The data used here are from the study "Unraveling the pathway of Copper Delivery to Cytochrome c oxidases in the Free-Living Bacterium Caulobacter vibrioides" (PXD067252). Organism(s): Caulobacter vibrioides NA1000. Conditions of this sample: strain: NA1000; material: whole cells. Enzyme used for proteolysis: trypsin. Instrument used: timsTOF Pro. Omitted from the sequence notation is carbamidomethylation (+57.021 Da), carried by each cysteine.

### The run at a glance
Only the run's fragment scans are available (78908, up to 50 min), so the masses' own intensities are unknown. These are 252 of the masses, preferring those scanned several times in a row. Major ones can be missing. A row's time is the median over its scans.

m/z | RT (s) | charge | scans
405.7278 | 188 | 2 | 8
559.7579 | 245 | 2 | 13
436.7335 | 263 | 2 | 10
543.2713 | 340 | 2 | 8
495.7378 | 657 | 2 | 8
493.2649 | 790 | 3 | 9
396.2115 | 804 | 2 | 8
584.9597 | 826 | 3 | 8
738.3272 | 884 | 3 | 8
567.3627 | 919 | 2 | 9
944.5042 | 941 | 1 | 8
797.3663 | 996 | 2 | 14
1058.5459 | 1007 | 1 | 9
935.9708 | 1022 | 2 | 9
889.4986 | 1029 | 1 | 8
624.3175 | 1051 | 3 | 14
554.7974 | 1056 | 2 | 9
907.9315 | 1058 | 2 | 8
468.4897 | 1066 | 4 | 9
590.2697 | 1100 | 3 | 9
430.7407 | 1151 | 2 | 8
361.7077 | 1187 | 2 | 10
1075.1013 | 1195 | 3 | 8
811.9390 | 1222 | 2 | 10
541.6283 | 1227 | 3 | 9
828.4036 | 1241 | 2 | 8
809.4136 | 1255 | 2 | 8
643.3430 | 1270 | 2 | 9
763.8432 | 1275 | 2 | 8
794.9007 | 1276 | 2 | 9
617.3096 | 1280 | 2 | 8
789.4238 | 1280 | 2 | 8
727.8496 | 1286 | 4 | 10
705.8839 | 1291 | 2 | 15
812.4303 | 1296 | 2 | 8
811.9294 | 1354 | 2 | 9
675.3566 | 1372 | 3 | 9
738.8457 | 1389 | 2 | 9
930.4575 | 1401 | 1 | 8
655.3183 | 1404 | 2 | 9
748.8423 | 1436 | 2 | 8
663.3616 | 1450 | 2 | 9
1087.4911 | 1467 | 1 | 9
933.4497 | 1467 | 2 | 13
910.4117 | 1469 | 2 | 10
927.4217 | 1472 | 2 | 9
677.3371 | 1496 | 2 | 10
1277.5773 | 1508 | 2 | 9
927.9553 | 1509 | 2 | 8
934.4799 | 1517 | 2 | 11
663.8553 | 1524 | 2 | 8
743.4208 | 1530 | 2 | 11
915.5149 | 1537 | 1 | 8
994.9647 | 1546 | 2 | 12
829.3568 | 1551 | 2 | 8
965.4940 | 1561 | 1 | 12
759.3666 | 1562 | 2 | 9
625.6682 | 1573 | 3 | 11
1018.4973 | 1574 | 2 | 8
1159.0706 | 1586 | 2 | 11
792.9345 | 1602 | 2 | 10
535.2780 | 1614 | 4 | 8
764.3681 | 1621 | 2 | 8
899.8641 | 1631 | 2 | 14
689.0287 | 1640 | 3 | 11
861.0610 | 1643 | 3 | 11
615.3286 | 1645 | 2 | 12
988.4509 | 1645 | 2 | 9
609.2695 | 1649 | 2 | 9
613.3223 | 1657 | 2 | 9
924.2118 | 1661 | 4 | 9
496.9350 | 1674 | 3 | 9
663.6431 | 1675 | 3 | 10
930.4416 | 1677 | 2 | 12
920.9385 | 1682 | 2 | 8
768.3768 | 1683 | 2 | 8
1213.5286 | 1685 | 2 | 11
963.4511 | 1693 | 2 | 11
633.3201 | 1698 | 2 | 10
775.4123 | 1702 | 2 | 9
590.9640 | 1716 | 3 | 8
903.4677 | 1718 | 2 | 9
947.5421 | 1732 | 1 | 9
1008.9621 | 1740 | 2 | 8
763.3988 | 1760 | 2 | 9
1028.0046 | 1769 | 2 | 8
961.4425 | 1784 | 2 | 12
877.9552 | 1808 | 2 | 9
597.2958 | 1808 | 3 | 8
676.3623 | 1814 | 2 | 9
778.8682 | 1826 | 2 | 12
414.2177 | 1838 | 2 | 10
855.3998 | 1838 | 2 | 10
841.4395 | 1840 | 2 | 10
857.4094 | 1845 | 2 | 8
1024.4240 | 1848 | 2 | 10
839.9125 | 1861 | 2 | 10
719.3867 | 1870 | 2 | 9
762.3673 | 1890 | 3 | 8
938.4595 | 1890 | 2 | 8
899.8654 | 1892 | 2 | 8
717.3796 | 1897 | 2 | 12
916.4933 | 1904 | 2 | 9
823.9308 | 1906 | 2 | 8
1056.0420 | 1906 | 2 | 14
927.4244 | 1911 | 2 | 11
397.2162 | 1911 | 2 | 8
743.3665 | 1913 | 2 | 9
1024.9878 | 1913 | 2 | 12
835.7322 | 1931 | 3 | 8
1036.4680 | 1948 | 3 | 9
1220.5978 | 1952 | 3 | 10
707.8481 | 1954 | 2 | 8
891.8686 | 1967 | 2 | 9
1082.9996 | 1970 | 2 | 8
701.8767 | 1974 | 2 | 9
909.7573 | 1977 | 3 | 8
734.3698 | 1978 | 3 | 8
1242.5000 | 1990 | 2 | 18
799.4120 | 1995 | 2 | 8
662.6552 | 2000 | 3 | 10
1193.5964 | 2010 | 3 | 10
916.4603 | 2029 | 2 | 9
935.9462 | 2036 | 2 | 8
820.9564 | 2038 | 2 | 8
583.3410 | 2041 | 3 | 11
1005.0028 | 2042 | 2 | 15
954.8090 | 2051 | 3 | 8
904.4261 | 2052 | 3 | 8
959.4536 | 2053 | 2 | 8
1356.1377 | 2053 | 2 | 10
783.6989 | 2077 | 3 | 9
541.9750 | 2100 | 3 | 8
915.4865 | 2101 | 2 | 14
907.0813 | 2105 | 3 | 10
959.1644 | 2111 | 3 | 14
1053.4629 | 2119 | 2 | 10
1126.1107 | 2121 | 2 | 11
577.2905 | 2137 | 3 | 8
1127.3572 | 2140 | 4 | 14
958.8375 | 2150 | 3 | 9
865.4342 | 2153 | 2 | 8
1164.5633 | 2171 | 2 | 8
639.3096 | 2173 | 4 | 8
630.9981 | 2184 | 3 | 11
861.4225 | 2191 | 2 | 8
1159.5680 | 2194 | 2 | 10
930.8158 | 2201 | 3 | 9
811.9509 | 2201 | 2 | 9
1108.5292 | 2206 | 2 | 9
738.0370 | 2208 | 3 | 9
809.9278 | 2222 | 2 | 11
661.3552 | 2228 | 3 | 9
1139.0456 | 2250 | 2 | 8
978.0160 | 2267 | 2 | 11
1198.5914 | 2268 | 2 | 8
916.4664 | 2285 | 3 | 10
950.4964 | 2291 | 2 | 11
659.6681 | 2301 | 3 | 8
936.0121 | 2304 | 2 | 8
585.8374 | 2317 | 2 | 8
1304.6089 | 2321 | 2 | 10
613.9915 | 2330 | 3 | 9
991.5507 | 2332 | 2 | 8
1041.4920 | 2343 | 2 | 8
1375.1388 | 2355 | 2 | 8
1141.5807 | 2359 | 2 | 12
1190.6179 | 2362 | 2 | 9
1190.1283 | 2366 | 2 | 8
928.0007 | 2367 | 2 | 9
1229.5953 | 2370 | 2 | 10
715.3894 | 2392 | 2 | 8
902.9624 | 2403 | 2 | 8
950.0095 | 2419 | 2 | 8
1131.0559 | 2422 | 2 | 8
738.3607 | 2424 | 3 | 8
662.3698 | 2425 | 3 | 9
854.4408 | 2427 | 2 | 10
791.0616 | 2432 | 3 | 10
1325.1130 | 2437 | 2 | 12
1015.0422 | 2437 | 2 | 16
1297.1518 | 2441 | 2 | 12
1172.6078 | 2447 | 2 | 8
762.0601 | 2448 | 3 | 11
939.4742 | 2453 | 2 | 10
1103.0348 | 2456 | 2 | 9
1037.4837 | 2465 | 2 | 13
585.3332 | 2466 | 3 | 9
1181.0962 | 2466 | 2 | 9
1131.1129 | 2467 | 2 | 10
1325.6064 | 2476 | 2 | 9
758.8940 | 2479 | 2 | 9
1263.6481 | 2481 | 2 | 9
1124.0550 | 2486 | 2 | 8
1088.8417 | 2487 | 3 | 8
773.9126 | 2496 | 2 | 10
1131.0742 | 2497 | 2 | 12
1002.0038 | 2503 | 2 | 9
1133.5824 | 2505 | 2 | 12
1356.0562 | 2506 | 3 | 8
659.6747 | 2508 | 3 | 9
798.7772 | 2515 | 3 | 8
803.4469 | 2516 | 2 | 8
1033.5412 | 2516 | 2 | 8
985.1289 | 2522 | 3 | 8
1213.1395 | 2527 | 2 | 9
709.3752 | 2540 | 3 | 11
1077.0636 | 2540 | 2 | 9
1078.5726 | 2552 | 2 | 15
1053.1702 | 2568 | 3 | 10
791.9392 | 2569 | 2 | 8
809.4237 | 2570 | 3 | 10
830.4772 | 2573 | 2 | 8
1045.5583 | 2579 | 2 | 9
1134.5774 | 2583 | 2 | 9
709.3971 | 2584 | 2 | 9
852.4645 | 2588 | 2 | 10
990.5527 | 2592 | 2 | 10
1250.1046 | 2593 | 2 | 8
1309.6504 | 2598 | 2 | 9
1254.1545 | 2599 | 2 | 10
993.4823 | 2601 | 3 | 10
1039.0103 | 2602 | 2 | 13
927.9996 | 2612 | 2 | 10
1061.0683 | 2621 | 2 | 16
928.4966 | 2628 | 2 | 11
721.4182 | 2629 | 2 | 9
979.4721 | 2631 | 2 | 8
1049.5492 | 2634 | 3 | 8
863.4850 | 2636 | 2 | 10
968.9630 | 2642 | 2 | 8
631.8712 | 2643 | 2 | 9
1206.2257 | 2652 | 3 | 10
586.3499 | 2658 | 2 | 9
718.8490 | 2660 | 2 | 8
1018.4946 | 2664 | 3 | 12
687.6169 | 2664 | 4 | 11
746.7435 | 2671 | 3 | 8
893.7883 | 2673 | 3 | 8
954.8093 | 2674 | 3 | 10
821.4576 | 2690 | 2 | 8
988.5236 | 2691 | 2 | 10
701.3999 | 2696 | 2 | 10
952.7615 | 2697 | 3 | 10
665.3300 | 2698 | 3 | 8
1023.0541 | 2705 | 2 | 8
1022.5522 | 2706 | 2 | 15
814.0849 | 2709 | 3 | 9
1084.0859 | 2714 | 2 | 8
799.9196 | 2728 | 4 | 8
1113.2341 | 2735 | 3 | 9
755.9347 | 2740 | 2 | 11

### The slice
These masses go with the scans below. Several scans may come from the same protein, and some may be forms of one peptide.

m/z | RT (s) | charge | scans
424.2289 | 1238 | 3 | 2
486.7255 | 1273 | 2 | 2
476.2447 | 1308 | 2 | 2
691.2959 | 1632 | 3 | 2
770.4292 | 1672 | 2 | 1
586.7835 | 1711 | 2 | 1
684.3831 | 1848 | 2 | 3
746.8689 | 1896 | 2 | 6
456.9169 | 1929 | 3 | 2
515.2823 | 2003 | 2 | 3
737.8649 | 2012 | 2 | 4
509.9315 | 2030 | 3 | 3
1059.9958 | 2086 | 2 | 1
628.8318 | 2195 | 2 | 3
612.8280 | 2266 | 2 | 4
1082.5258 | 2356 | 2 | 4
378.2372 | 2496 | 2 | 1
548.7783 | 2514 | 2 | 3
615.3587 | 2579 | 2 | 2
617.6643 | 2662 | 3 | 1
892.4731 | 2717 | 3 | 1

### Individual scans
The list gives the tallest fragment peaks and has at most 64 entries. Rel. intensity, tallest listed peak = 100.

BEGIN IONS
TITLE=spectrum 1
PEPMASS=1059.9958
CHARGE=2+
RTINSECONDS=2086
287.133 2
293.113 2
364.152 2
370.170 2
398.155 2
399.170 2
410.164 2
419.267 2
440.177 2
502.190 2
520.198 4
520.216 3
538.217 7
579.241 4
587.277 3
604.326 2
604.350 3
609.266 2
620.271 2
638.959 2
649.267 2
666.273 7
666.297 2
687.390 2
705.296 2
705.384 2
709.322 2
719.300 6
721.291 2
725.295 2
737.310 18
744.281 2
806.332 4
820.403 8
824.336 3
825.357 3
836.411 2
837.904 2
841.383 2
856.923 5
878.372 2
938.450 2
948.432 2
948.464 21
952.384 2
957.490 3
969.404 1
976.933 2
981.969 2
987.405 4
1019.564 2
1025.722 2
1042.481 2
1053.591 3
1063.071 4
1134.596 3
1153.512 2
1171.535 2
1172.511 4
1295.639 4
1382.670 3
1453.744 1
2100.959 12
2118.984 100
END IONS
Peptide: TGSYEQASYAIQDTADTVAK
Assignment confidence: high, 90%
Could also be: none
Identified fragments: y6 at 604.326, y7 at 705.384, y8 at 820.403, y9 at 948.464, y12 at 1295.639, y13 at 1382.670, y14 at 1453.744, b5 at 538.217, b6 at 666.273, b7 at 737.310, b8 at 824.336, b9 at 987.405, b11 at 1171.535, b5-H2O at 520.198, b7-H2O at 719.300, b8-H2O at 806.332, b9-H2O at 969.404, b11-H2O at 1153.512, precursor at 2118.984, internal QAS at 287.133

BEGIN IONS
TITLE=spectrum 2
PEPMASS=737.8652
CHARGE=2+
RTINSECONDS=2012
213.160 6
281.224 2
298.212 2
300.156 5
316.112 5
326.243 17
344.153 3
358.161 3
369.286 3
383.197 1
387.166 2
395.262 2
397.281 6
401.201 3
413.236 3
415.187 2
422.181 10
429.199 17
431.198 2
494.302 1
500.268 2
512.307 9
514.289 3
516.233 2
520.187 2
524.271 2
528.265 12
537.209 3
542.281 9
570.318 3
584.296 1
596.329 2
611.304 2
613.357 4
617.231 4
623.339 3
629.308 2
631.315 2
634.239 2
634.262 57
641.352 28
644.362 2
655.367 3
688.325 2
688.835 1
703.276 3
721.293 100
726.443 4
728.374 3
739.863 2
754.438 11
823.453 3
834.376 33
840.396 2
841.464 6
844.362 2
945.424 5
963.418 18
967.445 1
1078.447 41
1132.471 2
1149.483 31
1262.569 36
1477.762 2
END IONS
Peptide: VILADEISPDSCR
Assignment confidence: very high, 99%
Could also be: none
Identified fragments: y3 at 422.181, y4 at 537.209, y5 at 634.262, y6 at 721.293, y7 at 834.376, y8 at 963.418, y9 at 1078.447, y10 at 1149.483, y11 at 1262.569, y12²⁺ at 688.325, b2 at 213.160, b3 at 326.243, b4 at 397.281, b5 at 512.307, b6 at 641.352, b7 at 754.438, b8 at 841.464, y4-NH3 at 520.187, y5-NH3 at 617.231, y6-H2O at 703.276, b5-H2O at 494.302, b6-H2O at 623.339, b8-H2O at 823.453, a4 at 369.286, a6 at 613.357, a7 at 726.443, internal ILA at 298.212, internal LAD at 300.156, internal ADE at 316.112, internal DEI at 358.161, internal ILAD at 413.236, internal LADE at 429.199

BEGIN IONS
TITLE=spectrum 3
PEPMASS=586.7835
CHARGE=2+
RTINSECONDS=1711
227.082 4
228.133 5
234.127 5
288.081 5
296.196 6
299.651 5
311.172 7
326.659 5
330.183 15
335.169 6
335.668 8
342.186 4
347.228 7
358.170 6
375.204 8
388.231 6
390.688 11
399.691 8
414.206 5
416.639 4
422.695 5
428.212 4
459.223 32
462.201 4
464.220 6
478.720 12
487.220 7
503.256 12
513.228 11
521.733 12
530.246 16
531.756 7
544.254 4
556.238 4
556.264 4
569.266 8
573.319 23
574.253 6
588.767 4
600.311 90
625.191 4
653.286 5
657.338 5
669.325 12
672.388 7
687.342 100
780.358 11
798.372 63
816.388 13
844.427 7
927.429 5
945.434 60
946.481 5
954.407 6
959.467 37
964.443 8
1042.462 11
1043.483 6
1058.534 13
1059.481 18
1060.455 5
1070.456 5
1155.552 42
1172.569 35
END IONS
Peptide: INFE[-18.0106]SPDNVR
Assignment confidence: low, 60%
Could also be: INFES[-18.0106]PDNVR (very low, 30%)
The site of the modification is ambiguous.
Identified fragments, taking the likeliest candidate: y3 at 388.231, y4 at 503.256, y5 at 600.311, y6 at 687.342, y7 at 798.372, y7²⁺ at 399.691, y8 at 945.434, y9 at 1059.481, y9²⁺ at 530.246, b2 at 228.133, b3 at 375.204, y6-H2O at 669.325, y6-H2O²⁺ at 335.169, y7-H2O at 780.358, y7-H2O²⁺ at 390.688, y8-H2O at 927.429, y8-H2O²⁺ at 464.220, y9-NH3 at 1042.462, y9-NH3²⁺ at 521.733, b3-NH3 at 358.170, b5-NH3 at 556.238, b6-NH3 at 653.286, precursor at 1172.569

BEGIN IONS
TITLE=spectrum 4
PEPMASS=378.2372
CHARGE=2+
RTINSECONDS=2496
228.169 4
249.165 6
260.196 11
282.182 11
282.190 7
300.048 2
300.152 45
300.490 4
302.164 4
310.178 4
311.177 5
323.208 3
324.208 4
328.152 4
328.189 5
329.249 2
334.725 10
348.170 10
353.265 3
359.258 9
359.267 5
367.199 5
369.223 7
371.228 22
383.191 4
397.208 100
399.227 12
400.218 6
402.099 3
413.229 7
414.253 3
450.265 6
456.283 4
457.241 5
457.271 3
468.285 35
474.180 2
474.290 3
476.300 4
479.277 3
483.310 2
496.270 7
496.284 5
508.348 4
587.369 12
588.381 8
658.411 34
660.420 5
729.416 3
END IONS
Peptide: PAIDVLK
Assignment confidence: high, 95%
Could also be: none
Identified fragments: y2 at 260.196, y3 at 359.267, y4 at 474.290, y5 at 587.369, y6 at 658.411, b3 at 282.182, b4 at 397.208, b5 at 496.270, y4-H2O at 456.283, y4-NH3 at 457.271, internal AID at 300.152

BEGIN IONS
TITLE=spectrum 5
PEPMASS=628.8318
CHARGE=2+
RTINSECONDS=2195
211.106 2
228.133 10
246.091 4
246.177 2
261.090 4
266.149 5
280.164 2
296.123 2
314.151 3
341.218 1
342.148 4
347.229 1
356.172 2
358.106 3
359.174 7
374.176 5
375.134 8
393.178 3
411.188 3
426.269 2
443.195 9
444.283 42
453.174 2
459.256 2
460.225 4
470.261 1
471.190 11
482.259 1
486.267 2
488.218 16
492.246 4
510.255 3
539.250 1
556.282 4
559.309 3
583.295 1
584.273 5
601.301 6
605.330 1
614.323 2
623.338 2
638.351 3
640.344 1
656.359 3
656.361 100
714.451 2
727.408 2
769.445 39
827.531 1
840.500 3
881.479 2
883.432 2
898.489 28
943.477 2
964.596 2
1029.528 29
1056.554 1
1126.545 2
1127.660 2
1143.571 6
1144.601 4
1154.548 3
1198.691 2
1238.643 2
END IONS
Peptide: LNMELPDPTVK
Assignment confidence: very high, 99%
Could also be: none
Identified fragments: y3 at 347.229, y4 at 444.283, y5 at 559.309, y6 at 656.361, y7 at 769.445, y8 at 898.489, y9 at 1029.528, y10 at 1143.571, b2 at 228.133, b3 at 359.174, b4 at 488.218, b5 at 601.301, y4-H2O at 426.269, y6-H2O at 638.351, y10-NH3 at 1126.545, b2-NH3 at 211.106, b3-NH3 at 342.148, b4-NH3 at 471.190, b5-H2O at 583.295, b5-NH3 at 584.273, a4 at 460.225, internal NM at 246.091, internal ME at 261.090, internal MEL at 374.176, internal NME at 375.134, internal PDPT at 411.188, internal PDPTV at 510.255

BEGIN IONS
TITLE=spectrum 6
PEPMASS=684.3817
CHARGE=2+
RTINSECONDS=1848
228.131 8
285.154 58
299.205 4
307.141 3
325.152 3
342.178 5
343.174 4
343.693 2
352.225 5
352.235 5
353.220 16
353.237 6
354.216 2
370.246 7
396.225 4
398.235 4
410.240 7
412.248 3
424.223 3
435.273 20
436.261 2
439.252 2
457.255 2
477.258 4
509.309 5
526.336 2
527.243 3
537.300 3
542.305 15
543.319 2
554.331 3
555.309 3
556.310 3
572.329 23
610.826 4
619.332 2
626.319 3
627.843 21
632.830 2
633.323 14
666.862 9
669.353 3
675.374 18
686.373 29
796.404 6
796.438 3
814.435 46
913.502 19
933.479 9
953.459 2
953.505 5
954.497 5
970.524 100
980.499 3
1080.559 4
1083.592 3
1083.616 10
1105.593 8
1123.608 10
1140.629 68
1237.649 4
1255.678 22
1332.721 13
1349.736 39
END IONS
Peptide: LNGIGVQNHFIR
Assignment confidence: very high, 99%
Could also be: none
Identified fragments: y3 at 435.273, y4 at 572.329, y5 at 686.373, y6 at 814.435, y7 at 913.502, y7²⁺ at 457.255, y8 at 970.524, y9 at 1083.616, y9²⁺ at 542.305, y10 at 1140.629, y11²⁺ at 627.843, b2 at 228.131, b3 at 285.154, b4 at 398.235, b6 at 554.331, b8 at 796.438, b9 at 933.479, b10 at 1080.559, y4-NH3 at 555.309, y5-NH3 at 669.353, y8-NH3 at 953.505, y8-NH3²⁺ at 477.258, y10-NH3 at 1123.608, y11-NH3 at 1237.649, y11-NH3²⁺ at 619.332, b6-NH3 at 537.300, a4 at 370.246, a6 at 526.336, precursor-H2O²⁺ at 675.374, internal VQN at 342.178

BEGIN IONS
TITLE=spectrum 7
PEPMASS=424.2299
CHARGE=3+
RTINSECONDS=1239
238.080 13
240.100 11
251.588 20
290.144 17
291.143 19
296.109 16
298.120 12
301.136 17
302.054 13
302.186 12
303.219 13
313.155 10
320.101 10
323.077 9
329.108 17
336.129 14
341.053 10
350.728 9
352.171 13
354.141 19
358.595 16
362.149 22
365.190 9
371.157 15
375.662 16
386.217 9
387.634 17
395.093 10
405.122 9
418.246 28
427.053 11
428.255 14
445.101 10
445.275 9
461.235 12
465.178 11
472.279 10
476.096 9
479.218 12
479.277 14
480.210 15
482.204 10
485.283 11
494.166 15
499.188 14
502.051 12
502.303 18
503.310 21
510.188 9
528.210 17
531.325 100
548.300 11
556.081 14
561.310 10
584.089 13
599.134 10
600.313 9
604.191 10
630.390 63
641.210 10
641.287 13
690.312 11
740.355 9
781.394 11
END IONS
Peptide: GT[-18.0106]GNSEIVLDRK
Assignment confidence: very low, 15%
Could also be: GTGNS[-18.0106]EIVLDRK (very low, 15%); GTGNSE[-18.0106]IVLDRK (very low, 5%); none of these (moderate, 65%)
The site of the modification is ambiguous.
Identified fragments, taking the likeliest candidate: y2 at 303.219, y3 at 418.246, y4 at 531.325, y5 at 630.390, b6 at 528.210, b7 at 641.287, b8 at 740.355, y7-NH3²⁺ at 428.255, b6-H2O at 510.188

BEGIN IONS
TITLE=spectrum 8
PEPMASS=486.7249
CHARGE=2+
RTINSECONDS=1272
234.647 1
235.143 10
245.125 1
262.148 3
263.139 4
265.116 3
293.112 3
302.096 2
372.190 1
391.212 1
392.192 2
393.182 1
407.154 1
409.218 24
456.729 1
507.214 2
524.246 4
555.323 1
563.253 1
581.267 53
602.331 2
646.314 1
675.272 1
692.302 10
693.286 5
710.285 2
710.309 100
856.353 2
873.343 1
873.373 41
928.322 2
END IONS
Peptide: VYEGDFSR
Assignment confidence: very high, 99%
Could also be: none
Identified fragments: y2 at 262.148, y3 at 409.218, y4 at 524.246, y5 at 581.267, y6 at 710.309, y7 at 873.373, b2 at 263.139, y3-H2O at 391.212, y3-NH3 at 392.192, y4-NH3 at 507.214, y5-H2O at 563.253, y6-H2O at 692.302, y7-NH3 at 856.353, b2-H2O at 245.125, b6-H2O at 693.286, a2 at 235.143, internal YE-CO at 265.116, internal YE at 293.112, internal EGD at 302.096, internal GDFS at 407.154

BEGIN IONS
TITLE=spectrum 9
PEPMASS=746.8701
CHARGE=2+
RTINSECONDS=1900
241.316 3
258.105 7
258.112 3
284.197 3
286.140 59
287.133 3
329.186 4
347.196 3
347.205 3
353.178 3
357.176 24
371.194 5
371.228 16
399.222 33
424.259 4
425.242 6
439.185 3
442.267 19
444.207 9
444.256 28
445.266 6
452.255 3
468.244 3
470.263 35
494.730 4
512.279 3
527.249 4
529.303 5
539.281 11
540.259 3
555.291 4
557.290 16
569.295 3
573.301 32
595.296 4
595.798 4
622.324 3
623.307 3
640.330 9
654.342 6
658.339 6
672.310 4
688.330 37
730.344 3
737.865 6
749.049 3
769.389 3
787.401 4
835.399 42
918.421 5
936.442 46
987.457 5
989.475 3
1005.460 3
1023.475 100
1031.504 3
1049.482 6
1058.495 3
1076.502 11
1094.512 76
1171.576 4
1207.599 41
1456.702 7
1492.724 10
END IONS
Peptide: GEVIASTFDEPATR
Assignment confidence: very high, 99%
Could also be: none
Identified fragments: y3 at 347.205, y4 at 444.256, y5 at 573.301, y6 at 688.330, y7 at 835.399, y8 at 936.442, y9 at 1023.475, y10 at 1094.512, y11 at 1207.599, b3 at 286.140, b4 at 399.222, b5 at 470.263, b6 at 557.290, b7 at 658.339, b10 at 1049.482, y5-H2O at 555.291, y8-H2O at 918.421, y9-H2O at 1005.460, y10-H2O at 1076.502, y11-H2O²⁺ at 595.296, y11-NH3²⁺ at 595.798, b5-H2O at 452.255, b6-H2O at 539.281, b7-H2O at 640.330, b8-H2O at 787.401, a4 at 371.228, a5 at 442.267, a6 at 529.303, precursor-H2O²⁺ at 737.865, precursor at 1492.724, internal VIA at 284.197

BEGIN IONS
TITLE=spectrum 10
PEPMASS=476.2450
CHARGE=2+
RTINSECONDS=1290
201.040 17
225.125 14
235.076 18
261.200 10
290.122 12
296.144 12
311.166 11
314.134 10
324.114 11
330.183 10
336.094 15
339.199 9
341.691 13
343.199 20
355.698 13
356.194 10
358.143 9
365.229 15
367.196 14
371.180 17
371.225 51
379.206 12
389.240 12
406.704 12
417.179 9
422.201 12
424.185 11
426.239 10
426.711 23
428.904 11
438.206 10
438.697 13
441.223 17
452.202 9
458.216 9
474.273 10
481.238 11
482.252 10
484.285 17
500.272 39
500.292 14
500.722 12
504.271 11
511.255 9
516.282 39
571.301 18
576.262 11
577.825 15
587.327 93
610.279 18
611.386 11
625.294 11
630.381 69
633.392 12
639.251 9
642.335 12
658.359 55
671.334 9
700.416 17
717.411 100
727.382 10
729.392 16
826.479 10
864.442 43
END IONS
Peptide: SM[+15.9949]SLQELK
Assignment confidence: very high, 98%
Could also be: none
Identified fragments: y3 at 389.240, y5 at 630.381, y6 at 717.411, y7 at 864.442, b2 at 235.076, y3-H2O at 371.225, y4-NH3 at 500.272, b4-H2O at 417.179

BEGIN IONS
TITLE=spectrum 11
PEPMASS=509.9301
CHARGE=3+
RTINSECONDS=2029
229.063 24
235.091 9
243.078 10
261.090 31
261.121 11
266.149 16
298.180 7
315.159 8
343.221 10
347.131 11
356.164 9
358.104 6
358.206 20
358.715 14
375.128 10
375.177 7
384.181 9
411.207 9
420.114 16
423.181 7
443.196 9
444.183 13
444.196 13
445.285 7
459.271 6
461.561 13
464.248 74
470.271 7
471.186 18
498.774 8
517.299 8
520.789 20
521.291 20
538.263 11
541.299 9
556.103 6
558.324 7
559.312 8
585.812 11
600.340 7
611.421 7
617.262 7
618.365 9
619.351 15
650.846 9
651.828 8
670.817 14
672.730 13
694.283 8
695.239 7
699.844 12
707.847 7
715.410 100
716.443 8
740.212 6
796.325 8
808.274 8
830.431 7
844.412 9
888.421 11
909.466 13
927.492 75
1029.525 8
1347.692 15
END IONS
Compared with scan 5, the neutral mass is about 271.12 Da heavier. Moved by the same mass: scan 5's y4 to 715.410 (y6 here), y5 to 830.431 (y7 here), y6 to 927.492 (y8 here).
Peptide: LNMELPDPTVKDR
Assignment confidence: very high, 99%
Could also be: none
Identified fragments: y5 at 618.365, y6 at 715.410, y6²⁺ at 358.206, y7 at 830.431, y8 at 927.492, y8²⁺ at 464.248, y9²⁺ at 520.789, y12²⁺ at 707.847, y5-H2O at 600.340, y8-H2O at 909.466, b4-NH3 at 471.186, internal PTVKD at 541.299, y9²⁺ iso1 at 521.291

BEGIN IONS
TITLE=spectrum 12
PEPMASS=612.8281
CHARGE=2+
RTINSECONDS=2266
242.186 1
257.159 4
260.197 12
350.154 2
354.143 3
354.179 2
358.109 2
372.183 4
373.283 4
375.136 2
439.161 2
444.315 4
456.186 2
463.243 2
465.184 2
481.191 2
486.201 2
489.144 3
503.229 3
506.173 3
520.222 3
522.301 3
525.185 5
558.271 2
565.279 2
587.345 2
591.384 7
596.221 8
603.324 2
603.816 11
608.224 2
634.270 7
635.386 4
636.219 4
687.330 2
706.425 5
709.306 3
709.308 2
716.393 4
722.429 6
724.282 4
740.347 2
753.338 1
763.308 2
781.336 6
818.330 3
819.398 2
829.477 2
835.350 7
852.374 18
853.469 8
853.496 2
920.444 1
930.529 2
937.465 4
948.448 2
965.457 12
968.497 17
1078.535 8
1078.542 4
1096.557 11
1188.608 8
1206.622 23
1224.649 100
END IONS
Peptide: KQDMMFAILK
Assignment confidence: very high, 99%
Could also be: none
Identified fragments: y2 at 260.197, y3 at 373.283, y4 at 444.315, y5 at 591.384, y6 at 722.429, y7 at 853.469, y8 at 968.497, y9 at 1096.557, b2 at 257.159, b3 at 372.183, b4 at 503.229, b5 at 634.270, b6 at 781.336, b7 at 852.374, b8 at 965.457, b9 at 1078.542, y2-H2O at 242.186, b3-H2O at 354.179, b4-NH3 at 486.201, b7-NH3 at 835.350, b8-NH3 at 948.448, a6 at 753.338, a8 at 937.465, precursor-H2O²⁺ at 603.816, precursor at 1224.649, internal MFA at 350.154, internal MMFA at 481.191, internal QDMM at 506.173, internal DMMF at 525.185

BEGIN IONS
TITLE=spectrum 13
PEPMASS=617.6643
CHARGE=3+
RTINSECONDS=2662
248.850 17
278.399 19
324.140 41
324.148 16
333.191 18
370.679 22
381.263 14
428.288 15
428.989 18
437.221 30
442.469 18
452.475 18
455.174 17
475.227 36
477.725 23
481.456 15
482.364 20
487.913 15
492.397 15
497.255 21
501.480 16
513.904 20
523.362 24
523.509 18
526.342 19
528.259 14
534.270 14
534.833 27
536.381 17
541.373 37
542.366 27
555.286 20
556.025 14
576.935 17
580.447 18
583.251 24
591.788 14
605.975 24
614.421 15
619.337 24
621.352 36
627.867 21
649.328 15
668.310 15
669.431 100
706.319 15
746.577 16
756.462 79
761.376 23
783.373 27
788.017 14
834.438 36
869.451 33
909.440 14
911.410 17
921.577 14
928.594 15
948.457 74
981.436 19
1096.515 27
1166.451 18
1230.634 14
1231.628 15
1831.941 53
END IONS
Peptide: LAWHLPDDFSQLPLAK
Assignment confidence: high, 90%
Could also be: none
Identified fragments: y4 at 428.288, y5 at 541.373, y6 at 669.431, y7 at 756.462, y11 at 1230.634, y15²⁺ at 869.451, b5 at 621.352, b8 at 948.457, b10²⁺ at 591.788, y11 iso1 at 1231.628

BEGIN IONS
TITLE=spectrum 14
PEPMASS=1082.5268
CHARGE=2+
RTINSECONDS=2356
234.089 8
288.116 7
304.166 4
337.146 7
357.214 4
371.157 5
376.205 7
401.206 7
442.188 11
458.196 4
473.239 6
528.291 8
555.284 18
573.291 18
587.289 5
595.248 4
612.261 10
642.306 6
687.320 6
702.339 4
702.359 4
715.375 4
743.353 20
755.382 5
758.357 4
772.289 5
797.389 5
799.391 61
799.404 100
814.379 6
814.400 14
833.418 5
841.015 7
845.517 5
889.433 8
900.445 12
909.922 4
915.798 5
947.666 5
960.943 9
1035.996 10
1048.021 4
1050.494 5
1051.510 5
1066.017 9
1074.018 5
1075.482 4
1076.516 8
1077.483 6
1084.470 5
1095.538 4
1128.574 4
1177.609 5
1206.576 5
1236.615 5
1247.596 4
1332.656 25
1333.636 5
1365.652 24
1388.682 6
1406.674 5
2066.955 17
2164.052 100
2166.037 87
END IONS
Peptide: TDAATLSTAGFDLTPPTEAER
Assignment confidence: high, 90%
Could also be: none
Identified fragments: y2 at 304.166, y6 at 702.339, y7 at 799.391, y8 at 900.445, y10 at 1128.574, y12 at 1332.656, b3 at 288.116, b6 at 573.291, b10 at 889.433, b14 at 1365.652, y5-H2O at 587.289, b5-H2O at 442.188, b6-H2O at 555.284, b7-H2O at 642.306, b8-H2O at 743.353, b9-H2O at 814.400, precursor-NH3²⁺ at 1074.018, precursor at 2164.052, internal AATL at 357.214

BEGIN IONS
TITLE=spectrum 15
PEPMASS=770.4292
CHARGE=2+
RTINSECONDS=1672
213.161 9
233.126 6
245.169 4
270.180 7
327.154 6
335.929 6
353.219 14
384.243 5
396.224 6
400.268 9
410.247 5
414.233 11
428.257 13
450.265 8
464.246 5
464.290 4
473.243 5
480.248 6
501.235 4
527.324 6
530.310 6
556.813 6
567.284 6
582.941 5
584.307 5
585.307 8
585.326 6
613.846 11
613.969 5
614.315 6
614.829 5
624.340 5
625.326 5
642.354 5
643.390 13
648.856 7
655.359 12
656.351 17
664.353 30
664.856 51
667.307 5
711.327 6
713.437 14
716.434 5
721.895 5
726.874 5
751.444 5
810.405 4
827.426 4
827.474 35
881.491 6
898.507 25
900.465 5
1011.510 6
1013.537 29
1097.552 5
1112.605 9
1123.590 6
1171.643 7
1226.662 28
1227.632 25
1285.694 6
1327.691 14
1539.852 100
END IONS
Peptide: VLTGGVDANALQ[+0.9840]RPK
Assignment confidence: high, 95%
Could also be: none
Identified fragments: y3 at 400.268, y6 at 713.437, y7 at 827.474, y7²⁺ at 414.233, y8 at 898.507, y9 at 1013.537, y10 at 1112.605, y10²⁺ at 556.813, y11²⁺ at 585.326, y12 at 1226.662, y13 at 1327.691, y13²⁺ at 664.353, b2 at 213.161, b5 at 428.257, b6 at 527.324, b7 at 642.354, b9 at 827.426, b13²⁺ at 648.856, y8-NH3 at 881.491, y13-H2O²⁺ at 655.359, b4-H2O at 353.219, b5-H2O at 410.247, b7-H2O at 624.340, b9-NH3 at 810.405, precursor at 1539.852

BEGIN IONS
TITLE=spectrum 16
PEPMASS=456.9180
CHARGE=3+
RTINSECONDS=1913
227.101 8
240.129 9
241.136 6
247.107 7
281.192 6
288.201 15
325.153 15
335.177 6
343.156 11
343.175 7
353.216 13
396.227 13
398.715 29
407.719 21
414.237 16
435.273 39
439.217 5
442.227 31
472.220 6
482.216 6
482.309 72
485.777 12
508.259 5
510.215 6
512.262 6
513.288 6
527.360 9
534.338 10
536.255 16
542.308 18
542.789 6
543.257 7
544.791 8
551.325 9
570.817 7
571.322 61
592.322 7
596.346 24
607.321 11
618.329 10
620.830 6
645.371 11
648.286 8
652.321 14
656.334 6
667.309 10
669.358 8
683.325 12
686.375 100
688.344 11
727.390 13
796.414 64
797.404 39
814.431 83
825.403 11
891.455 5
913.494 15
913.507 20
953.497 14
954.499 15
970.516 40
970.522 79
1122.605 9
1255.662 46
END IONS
Compared with scan 6, the neutral mass is about 0.98 Da heavier. Shared peaks include scan 6's y3, y5, y6, y7, y8 and y9²⁺. Moved by the same mass: scan 6's b8 to 797.404.
Peptide: LN[+0.9840]GIGVQNHFIR
Assignment confidence: high, 95%
Could also be: none
Identified fragments: y2 at 288.201, y3 at 435.273, y5 at 686.375, y6 at 814.431, y6²⁺ at 407.719, y7 at 913.494, y8 at 970.522, y9²⁺ at 542.308, y10²⁺ at 570.817, y11 at 1255.662, b8 at 797.404, y5-NH3 at 669.358, y5-NH3²⁺ at 335.177, y8-NH3 at 953.497, b5-NH3 at 439.217, internal NHFI at 512.262, y8-NH3 iso1 at 954.499

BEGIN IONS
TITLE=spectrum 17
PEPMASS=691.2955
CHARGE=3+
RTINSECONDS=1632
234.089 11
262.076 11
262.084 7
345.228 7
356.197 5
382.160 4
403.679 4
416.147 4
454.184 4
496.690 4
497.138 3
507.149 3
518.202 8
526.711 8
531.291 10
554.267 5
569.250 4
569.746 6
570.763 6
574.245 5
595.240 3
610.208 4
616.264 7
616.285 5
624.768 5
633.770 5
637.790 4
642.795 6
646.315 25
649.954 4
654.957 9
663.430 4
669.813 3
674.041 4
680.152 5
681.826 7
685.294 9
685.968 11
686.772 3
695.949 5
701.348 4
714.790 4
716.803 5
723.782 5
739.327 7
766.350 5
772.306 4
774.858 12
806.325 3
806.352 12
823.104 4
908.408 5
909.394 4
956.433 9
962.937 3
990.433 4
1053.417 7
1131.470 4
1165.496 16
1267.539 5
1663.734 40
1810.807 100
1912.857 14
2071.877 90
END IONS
Peptide: CTFDADRGELTCDGEAVR
Assignment confidence: very high, 99%
Could also be: none
Identified fragments: y3 at 345.228, y5 at 531.291, y6 at 646.315, y7 at 806.352, y7²⁺ at 403.679, y12²⁺ at 681.826, y13²⁺ at 739.327, y14²⁺ at 774.858, y15 at 1663.734, y16 at 1810.807, y17²⁺ at 956.433, b2 at 262.084, b9²⁺ at 526.711, b10 at 1165.496, b11²⁺ at 633.770, y14-NH3²⁺ at 766.350, b9-NH3²⁺ at 518.202, b10-H2O²⁺ at 574.245, b11-H2O²⁺ at 624.768, a2 at 234.089, precursor-H2O³⁺ at 685.294, precursor at 2071.877

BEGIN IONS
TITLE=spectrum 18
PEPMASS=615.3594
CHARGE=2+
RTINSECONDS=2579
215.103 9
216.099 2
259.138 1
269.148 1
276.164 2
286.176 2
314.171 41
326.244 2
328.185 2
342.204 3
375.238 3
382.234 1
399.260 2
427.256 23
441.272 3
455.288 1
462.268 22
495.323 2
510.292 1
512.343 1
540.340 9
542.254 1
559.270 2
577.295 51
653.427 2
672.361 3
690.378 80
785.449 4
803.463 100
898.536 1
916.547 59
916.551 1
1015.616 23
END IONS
Peptide: DVVILLDSVTR
Assignment confidence: very high, 99%
Could also be: none
Identified fragments: y2 at 276.164, y3 at 375.238, y4 at 462.268, y5 at 577.295, y6 at 690.378, y7 at 803.463, y8 at 916.547, y9 at 1015.616, b2 at 215.103, b3 at 314.171, b4 at 427.256, b5 at 540.340, b6 at 653.427, y2-NH3 at 259.138, y7-H2O at 785.449, y8-H2O at 898.536, a3 at 286.176, a4 at 399.260, a5 at 512.343, internal VIL at 326.244, internal LLD at 342.204, internal ILLD at 455.288

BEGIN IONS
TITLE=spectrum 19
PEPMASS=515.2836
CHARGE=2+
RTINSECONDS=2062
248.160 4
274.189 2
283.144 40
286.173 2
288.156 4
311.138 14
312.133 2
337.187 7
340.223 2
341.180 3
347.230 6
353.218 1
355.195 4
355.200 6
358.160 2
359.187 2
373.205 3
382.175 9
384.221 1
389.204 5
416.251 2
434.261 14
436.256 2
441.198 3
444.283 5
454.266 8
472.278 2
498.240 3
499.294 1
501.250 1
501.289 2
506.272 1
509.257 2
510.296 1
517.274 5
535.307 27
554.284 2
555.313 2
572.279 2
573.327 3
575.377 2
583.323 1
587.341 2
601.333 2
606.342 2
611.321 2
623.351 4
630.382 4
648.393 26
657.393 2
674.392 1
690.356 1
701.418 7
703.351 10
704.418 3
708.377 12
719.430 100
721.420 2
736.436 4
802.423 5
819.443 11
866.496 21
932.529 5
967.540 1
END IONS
Peptide: YFALTSVTK
Assignment confidence: very high, 99%
Could also be: none
Identified fragments: y2 at 248.160, y3 at 347.230, y4 at 434.261, y5 at 535.307, y6 at 648.393, y7 at 719.430, y8 at 866.496, b2 at 311.138, b3 at 382.175, y4-H2O at 416.251, y6-H2O at 630.382, y7-H2O at 701.418, a2 at 283.144, internal ALT at 286.173, internal TSV at 288.156, internal ALTS at 373.205, internal TSVT at 389.204

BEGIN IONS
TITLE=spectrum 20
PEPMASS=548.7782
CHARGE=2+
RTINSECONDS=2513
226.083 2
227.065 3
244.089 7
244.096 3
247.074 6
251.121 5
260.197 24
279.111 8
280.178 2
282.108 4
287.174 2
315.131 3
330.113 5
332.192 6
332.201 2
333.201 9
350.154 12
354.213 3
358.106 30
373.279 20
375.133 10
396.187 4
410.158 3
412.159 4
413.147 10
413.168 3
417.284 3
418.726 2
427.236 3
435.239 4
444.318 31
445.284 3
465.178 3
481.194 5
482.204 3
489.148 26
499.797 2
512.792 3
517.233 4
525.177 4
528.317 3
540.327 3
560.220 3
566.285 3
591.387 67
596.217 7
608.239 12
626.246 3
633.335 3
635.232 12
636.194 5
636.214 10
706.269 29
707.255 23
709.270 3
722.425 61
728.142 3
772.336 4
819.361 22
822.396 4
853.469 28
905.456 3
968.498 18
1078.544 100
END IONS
Relative to scan 12, the neutral mass is about 128.10 Da lighter. The peaks in common include scan 12's y2, y3, y4, y5, y6, y7 and y8. Shifted by that mass: scan 12's b4 to 375.133 (b3 here).
Peptide: QDMMFAILK
Assignment confidence: very high, 99%
Could also be: none
Identified fragments: y2 at 260.197, y3 at 373.279, y4 at 444.318, y5 at 591.387, y6 at 722.425, y7 at 853.469, y7²⁺ at 427.236, y8 at 968.498, b2 at 244.096, b3 at 375.133, y7-NH3²⁺ at 418.726, b2-H2O at 226.083, b2-NH3 at 227.065, b3-NH3 at 358.106, b4-NH3 at 489.148, b5-H2O at 635.232, b5-NH3 at 636.214, b6-H2O at 706.269, b6-NH3 at 707.255, b7-H2O at 819.361, internal DM at 247.074, internal MFA at 350.154, internal MMF at 410.158, internal FAIL at 445.284, internal MMFA at 481.194

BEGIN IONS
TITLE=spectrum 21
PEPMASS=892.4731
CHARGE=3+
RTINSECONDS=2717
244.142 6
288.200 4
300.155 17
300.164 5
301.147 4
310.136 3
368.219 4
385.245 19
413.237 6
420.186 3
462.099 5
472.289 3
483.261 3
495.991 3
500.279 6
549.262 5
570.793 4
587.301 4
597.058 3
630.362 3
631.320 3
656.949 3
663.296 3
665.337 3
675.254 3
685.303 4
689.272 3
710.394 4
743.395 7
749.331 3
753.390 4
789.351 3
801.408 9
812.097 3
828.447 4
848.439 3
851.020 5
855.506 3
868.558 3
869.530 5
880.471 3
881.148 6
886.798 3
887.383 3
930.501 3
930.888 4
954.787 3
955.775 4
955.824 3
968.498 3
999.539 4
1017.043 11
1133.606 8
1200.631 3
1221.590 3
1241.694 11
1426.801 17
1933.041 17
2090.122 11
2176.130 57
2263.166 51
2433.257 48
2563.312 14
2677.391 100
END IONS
Peptide: IEGLSSGVDDYLGKPFEPQELLLR
Assignment confidence: high, 90%
Could also be: none
Identified fragments: y2 at 288.200, y10 at 1241.694, y12 at 1426.801, y16 at 1933.041, y19 at 2176.130, y20 at 2263.166, y22 at 2433.257, b3 at 300.155, b4 at 413.237, b5 at 500.279, b6 at 587.301, b8 at 743.395, a4 at 385.245, precursor-NH3³⁺ at 886.798

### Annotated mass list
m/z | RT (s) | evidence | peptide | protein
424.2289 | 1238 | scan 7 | GT[-18.0106]GNSEIVLDRK (only a guess) | rho, if the peptide is right
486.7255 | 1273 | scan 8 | VYEGDFSR | purC1
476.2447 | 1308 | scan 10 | SM[+15.9949]SLQELK | rho
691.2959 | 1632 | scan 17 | CTFDADRGELTCDGEAVR | Two-component response regulator petR (A0A0H3CC56)
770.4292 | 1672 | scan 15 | VLTGGVDANALQ[+0.9840]RPK | rho
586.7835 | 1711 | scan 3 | INFE[-18.0106]SPDNVR (site uncertain) | rho
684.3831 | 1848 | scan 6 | LNGIGVQNHFIR | purC1
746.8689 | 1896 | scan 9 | GEVIASTFDEPATR | rho
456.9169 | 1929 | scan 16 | LN[+0.9840]GIGVQNHFIR | purC1
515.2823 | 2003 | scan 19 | YFALTSVTK | rho
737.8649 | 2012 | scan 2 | VILADEISPDSCR | purC1
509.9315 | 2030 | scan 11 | LNMELPDPTVKDR | rho
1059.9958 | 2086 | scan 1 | TGSYEQASYAIQDTADTVAK | Uncharacterized protein (A0A0H3C5Z0)
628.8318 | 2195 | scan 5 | LNMELPDPTVK | rho
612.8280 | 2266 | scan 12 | KQDMMFAILK | rho
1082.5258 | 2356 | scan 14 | TDAATLSTAGFDLTPPTEAER | msrB
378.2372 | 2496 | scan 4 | PAIDVLK | rho
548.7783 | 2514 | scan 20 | QDMMFAILK | rho
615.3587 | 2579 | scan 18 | DVVILLDSVTR | rho
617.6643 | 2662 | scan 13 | LAWHLPDDFSQLPLAK | Uncharacterized protein (A0A0H3C5Z0)
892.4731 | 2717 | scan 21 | IEGLSSGVDDYLGKPFEPQELLLR | Two-component response regulator petR (A0A0H3CC56)

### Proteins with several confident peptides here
- Scans 1 and 13: 2 peptides of Uncharacterized protein (CCNA_00655, A0A0H3C5Z0). These scans cover residues 142-157 and 616-635 of its 660 residues.
- Scans 2, 6, 8 and 16: 3 peptides of Phosphoribosylaminoimidazole-succinocarboxamide synthase 1 (purC1, Q9A5F9). These scans cover residues 62-73 and 184-204 of its 252 residues.
- Scans 3, 4, 5, 9, 10, 11, 12, 15, 18, 19 and 20: 11 peptides of Transcription termination factor Rho (rho, A0A0H3CG88). These scans cover residues 59-66, 90-99, 169-187, 204-216, 284-297, 318-328, 343-357 and 415-421 of its 477 residues. Scan 7 may belong here too.
- Scans 17 and 21: 2 peptides of Two-component response regulator petR (CCNA_03026, A0A0H3CC56). These scans cover residues 99-122 and 145-162 of its 233 residues.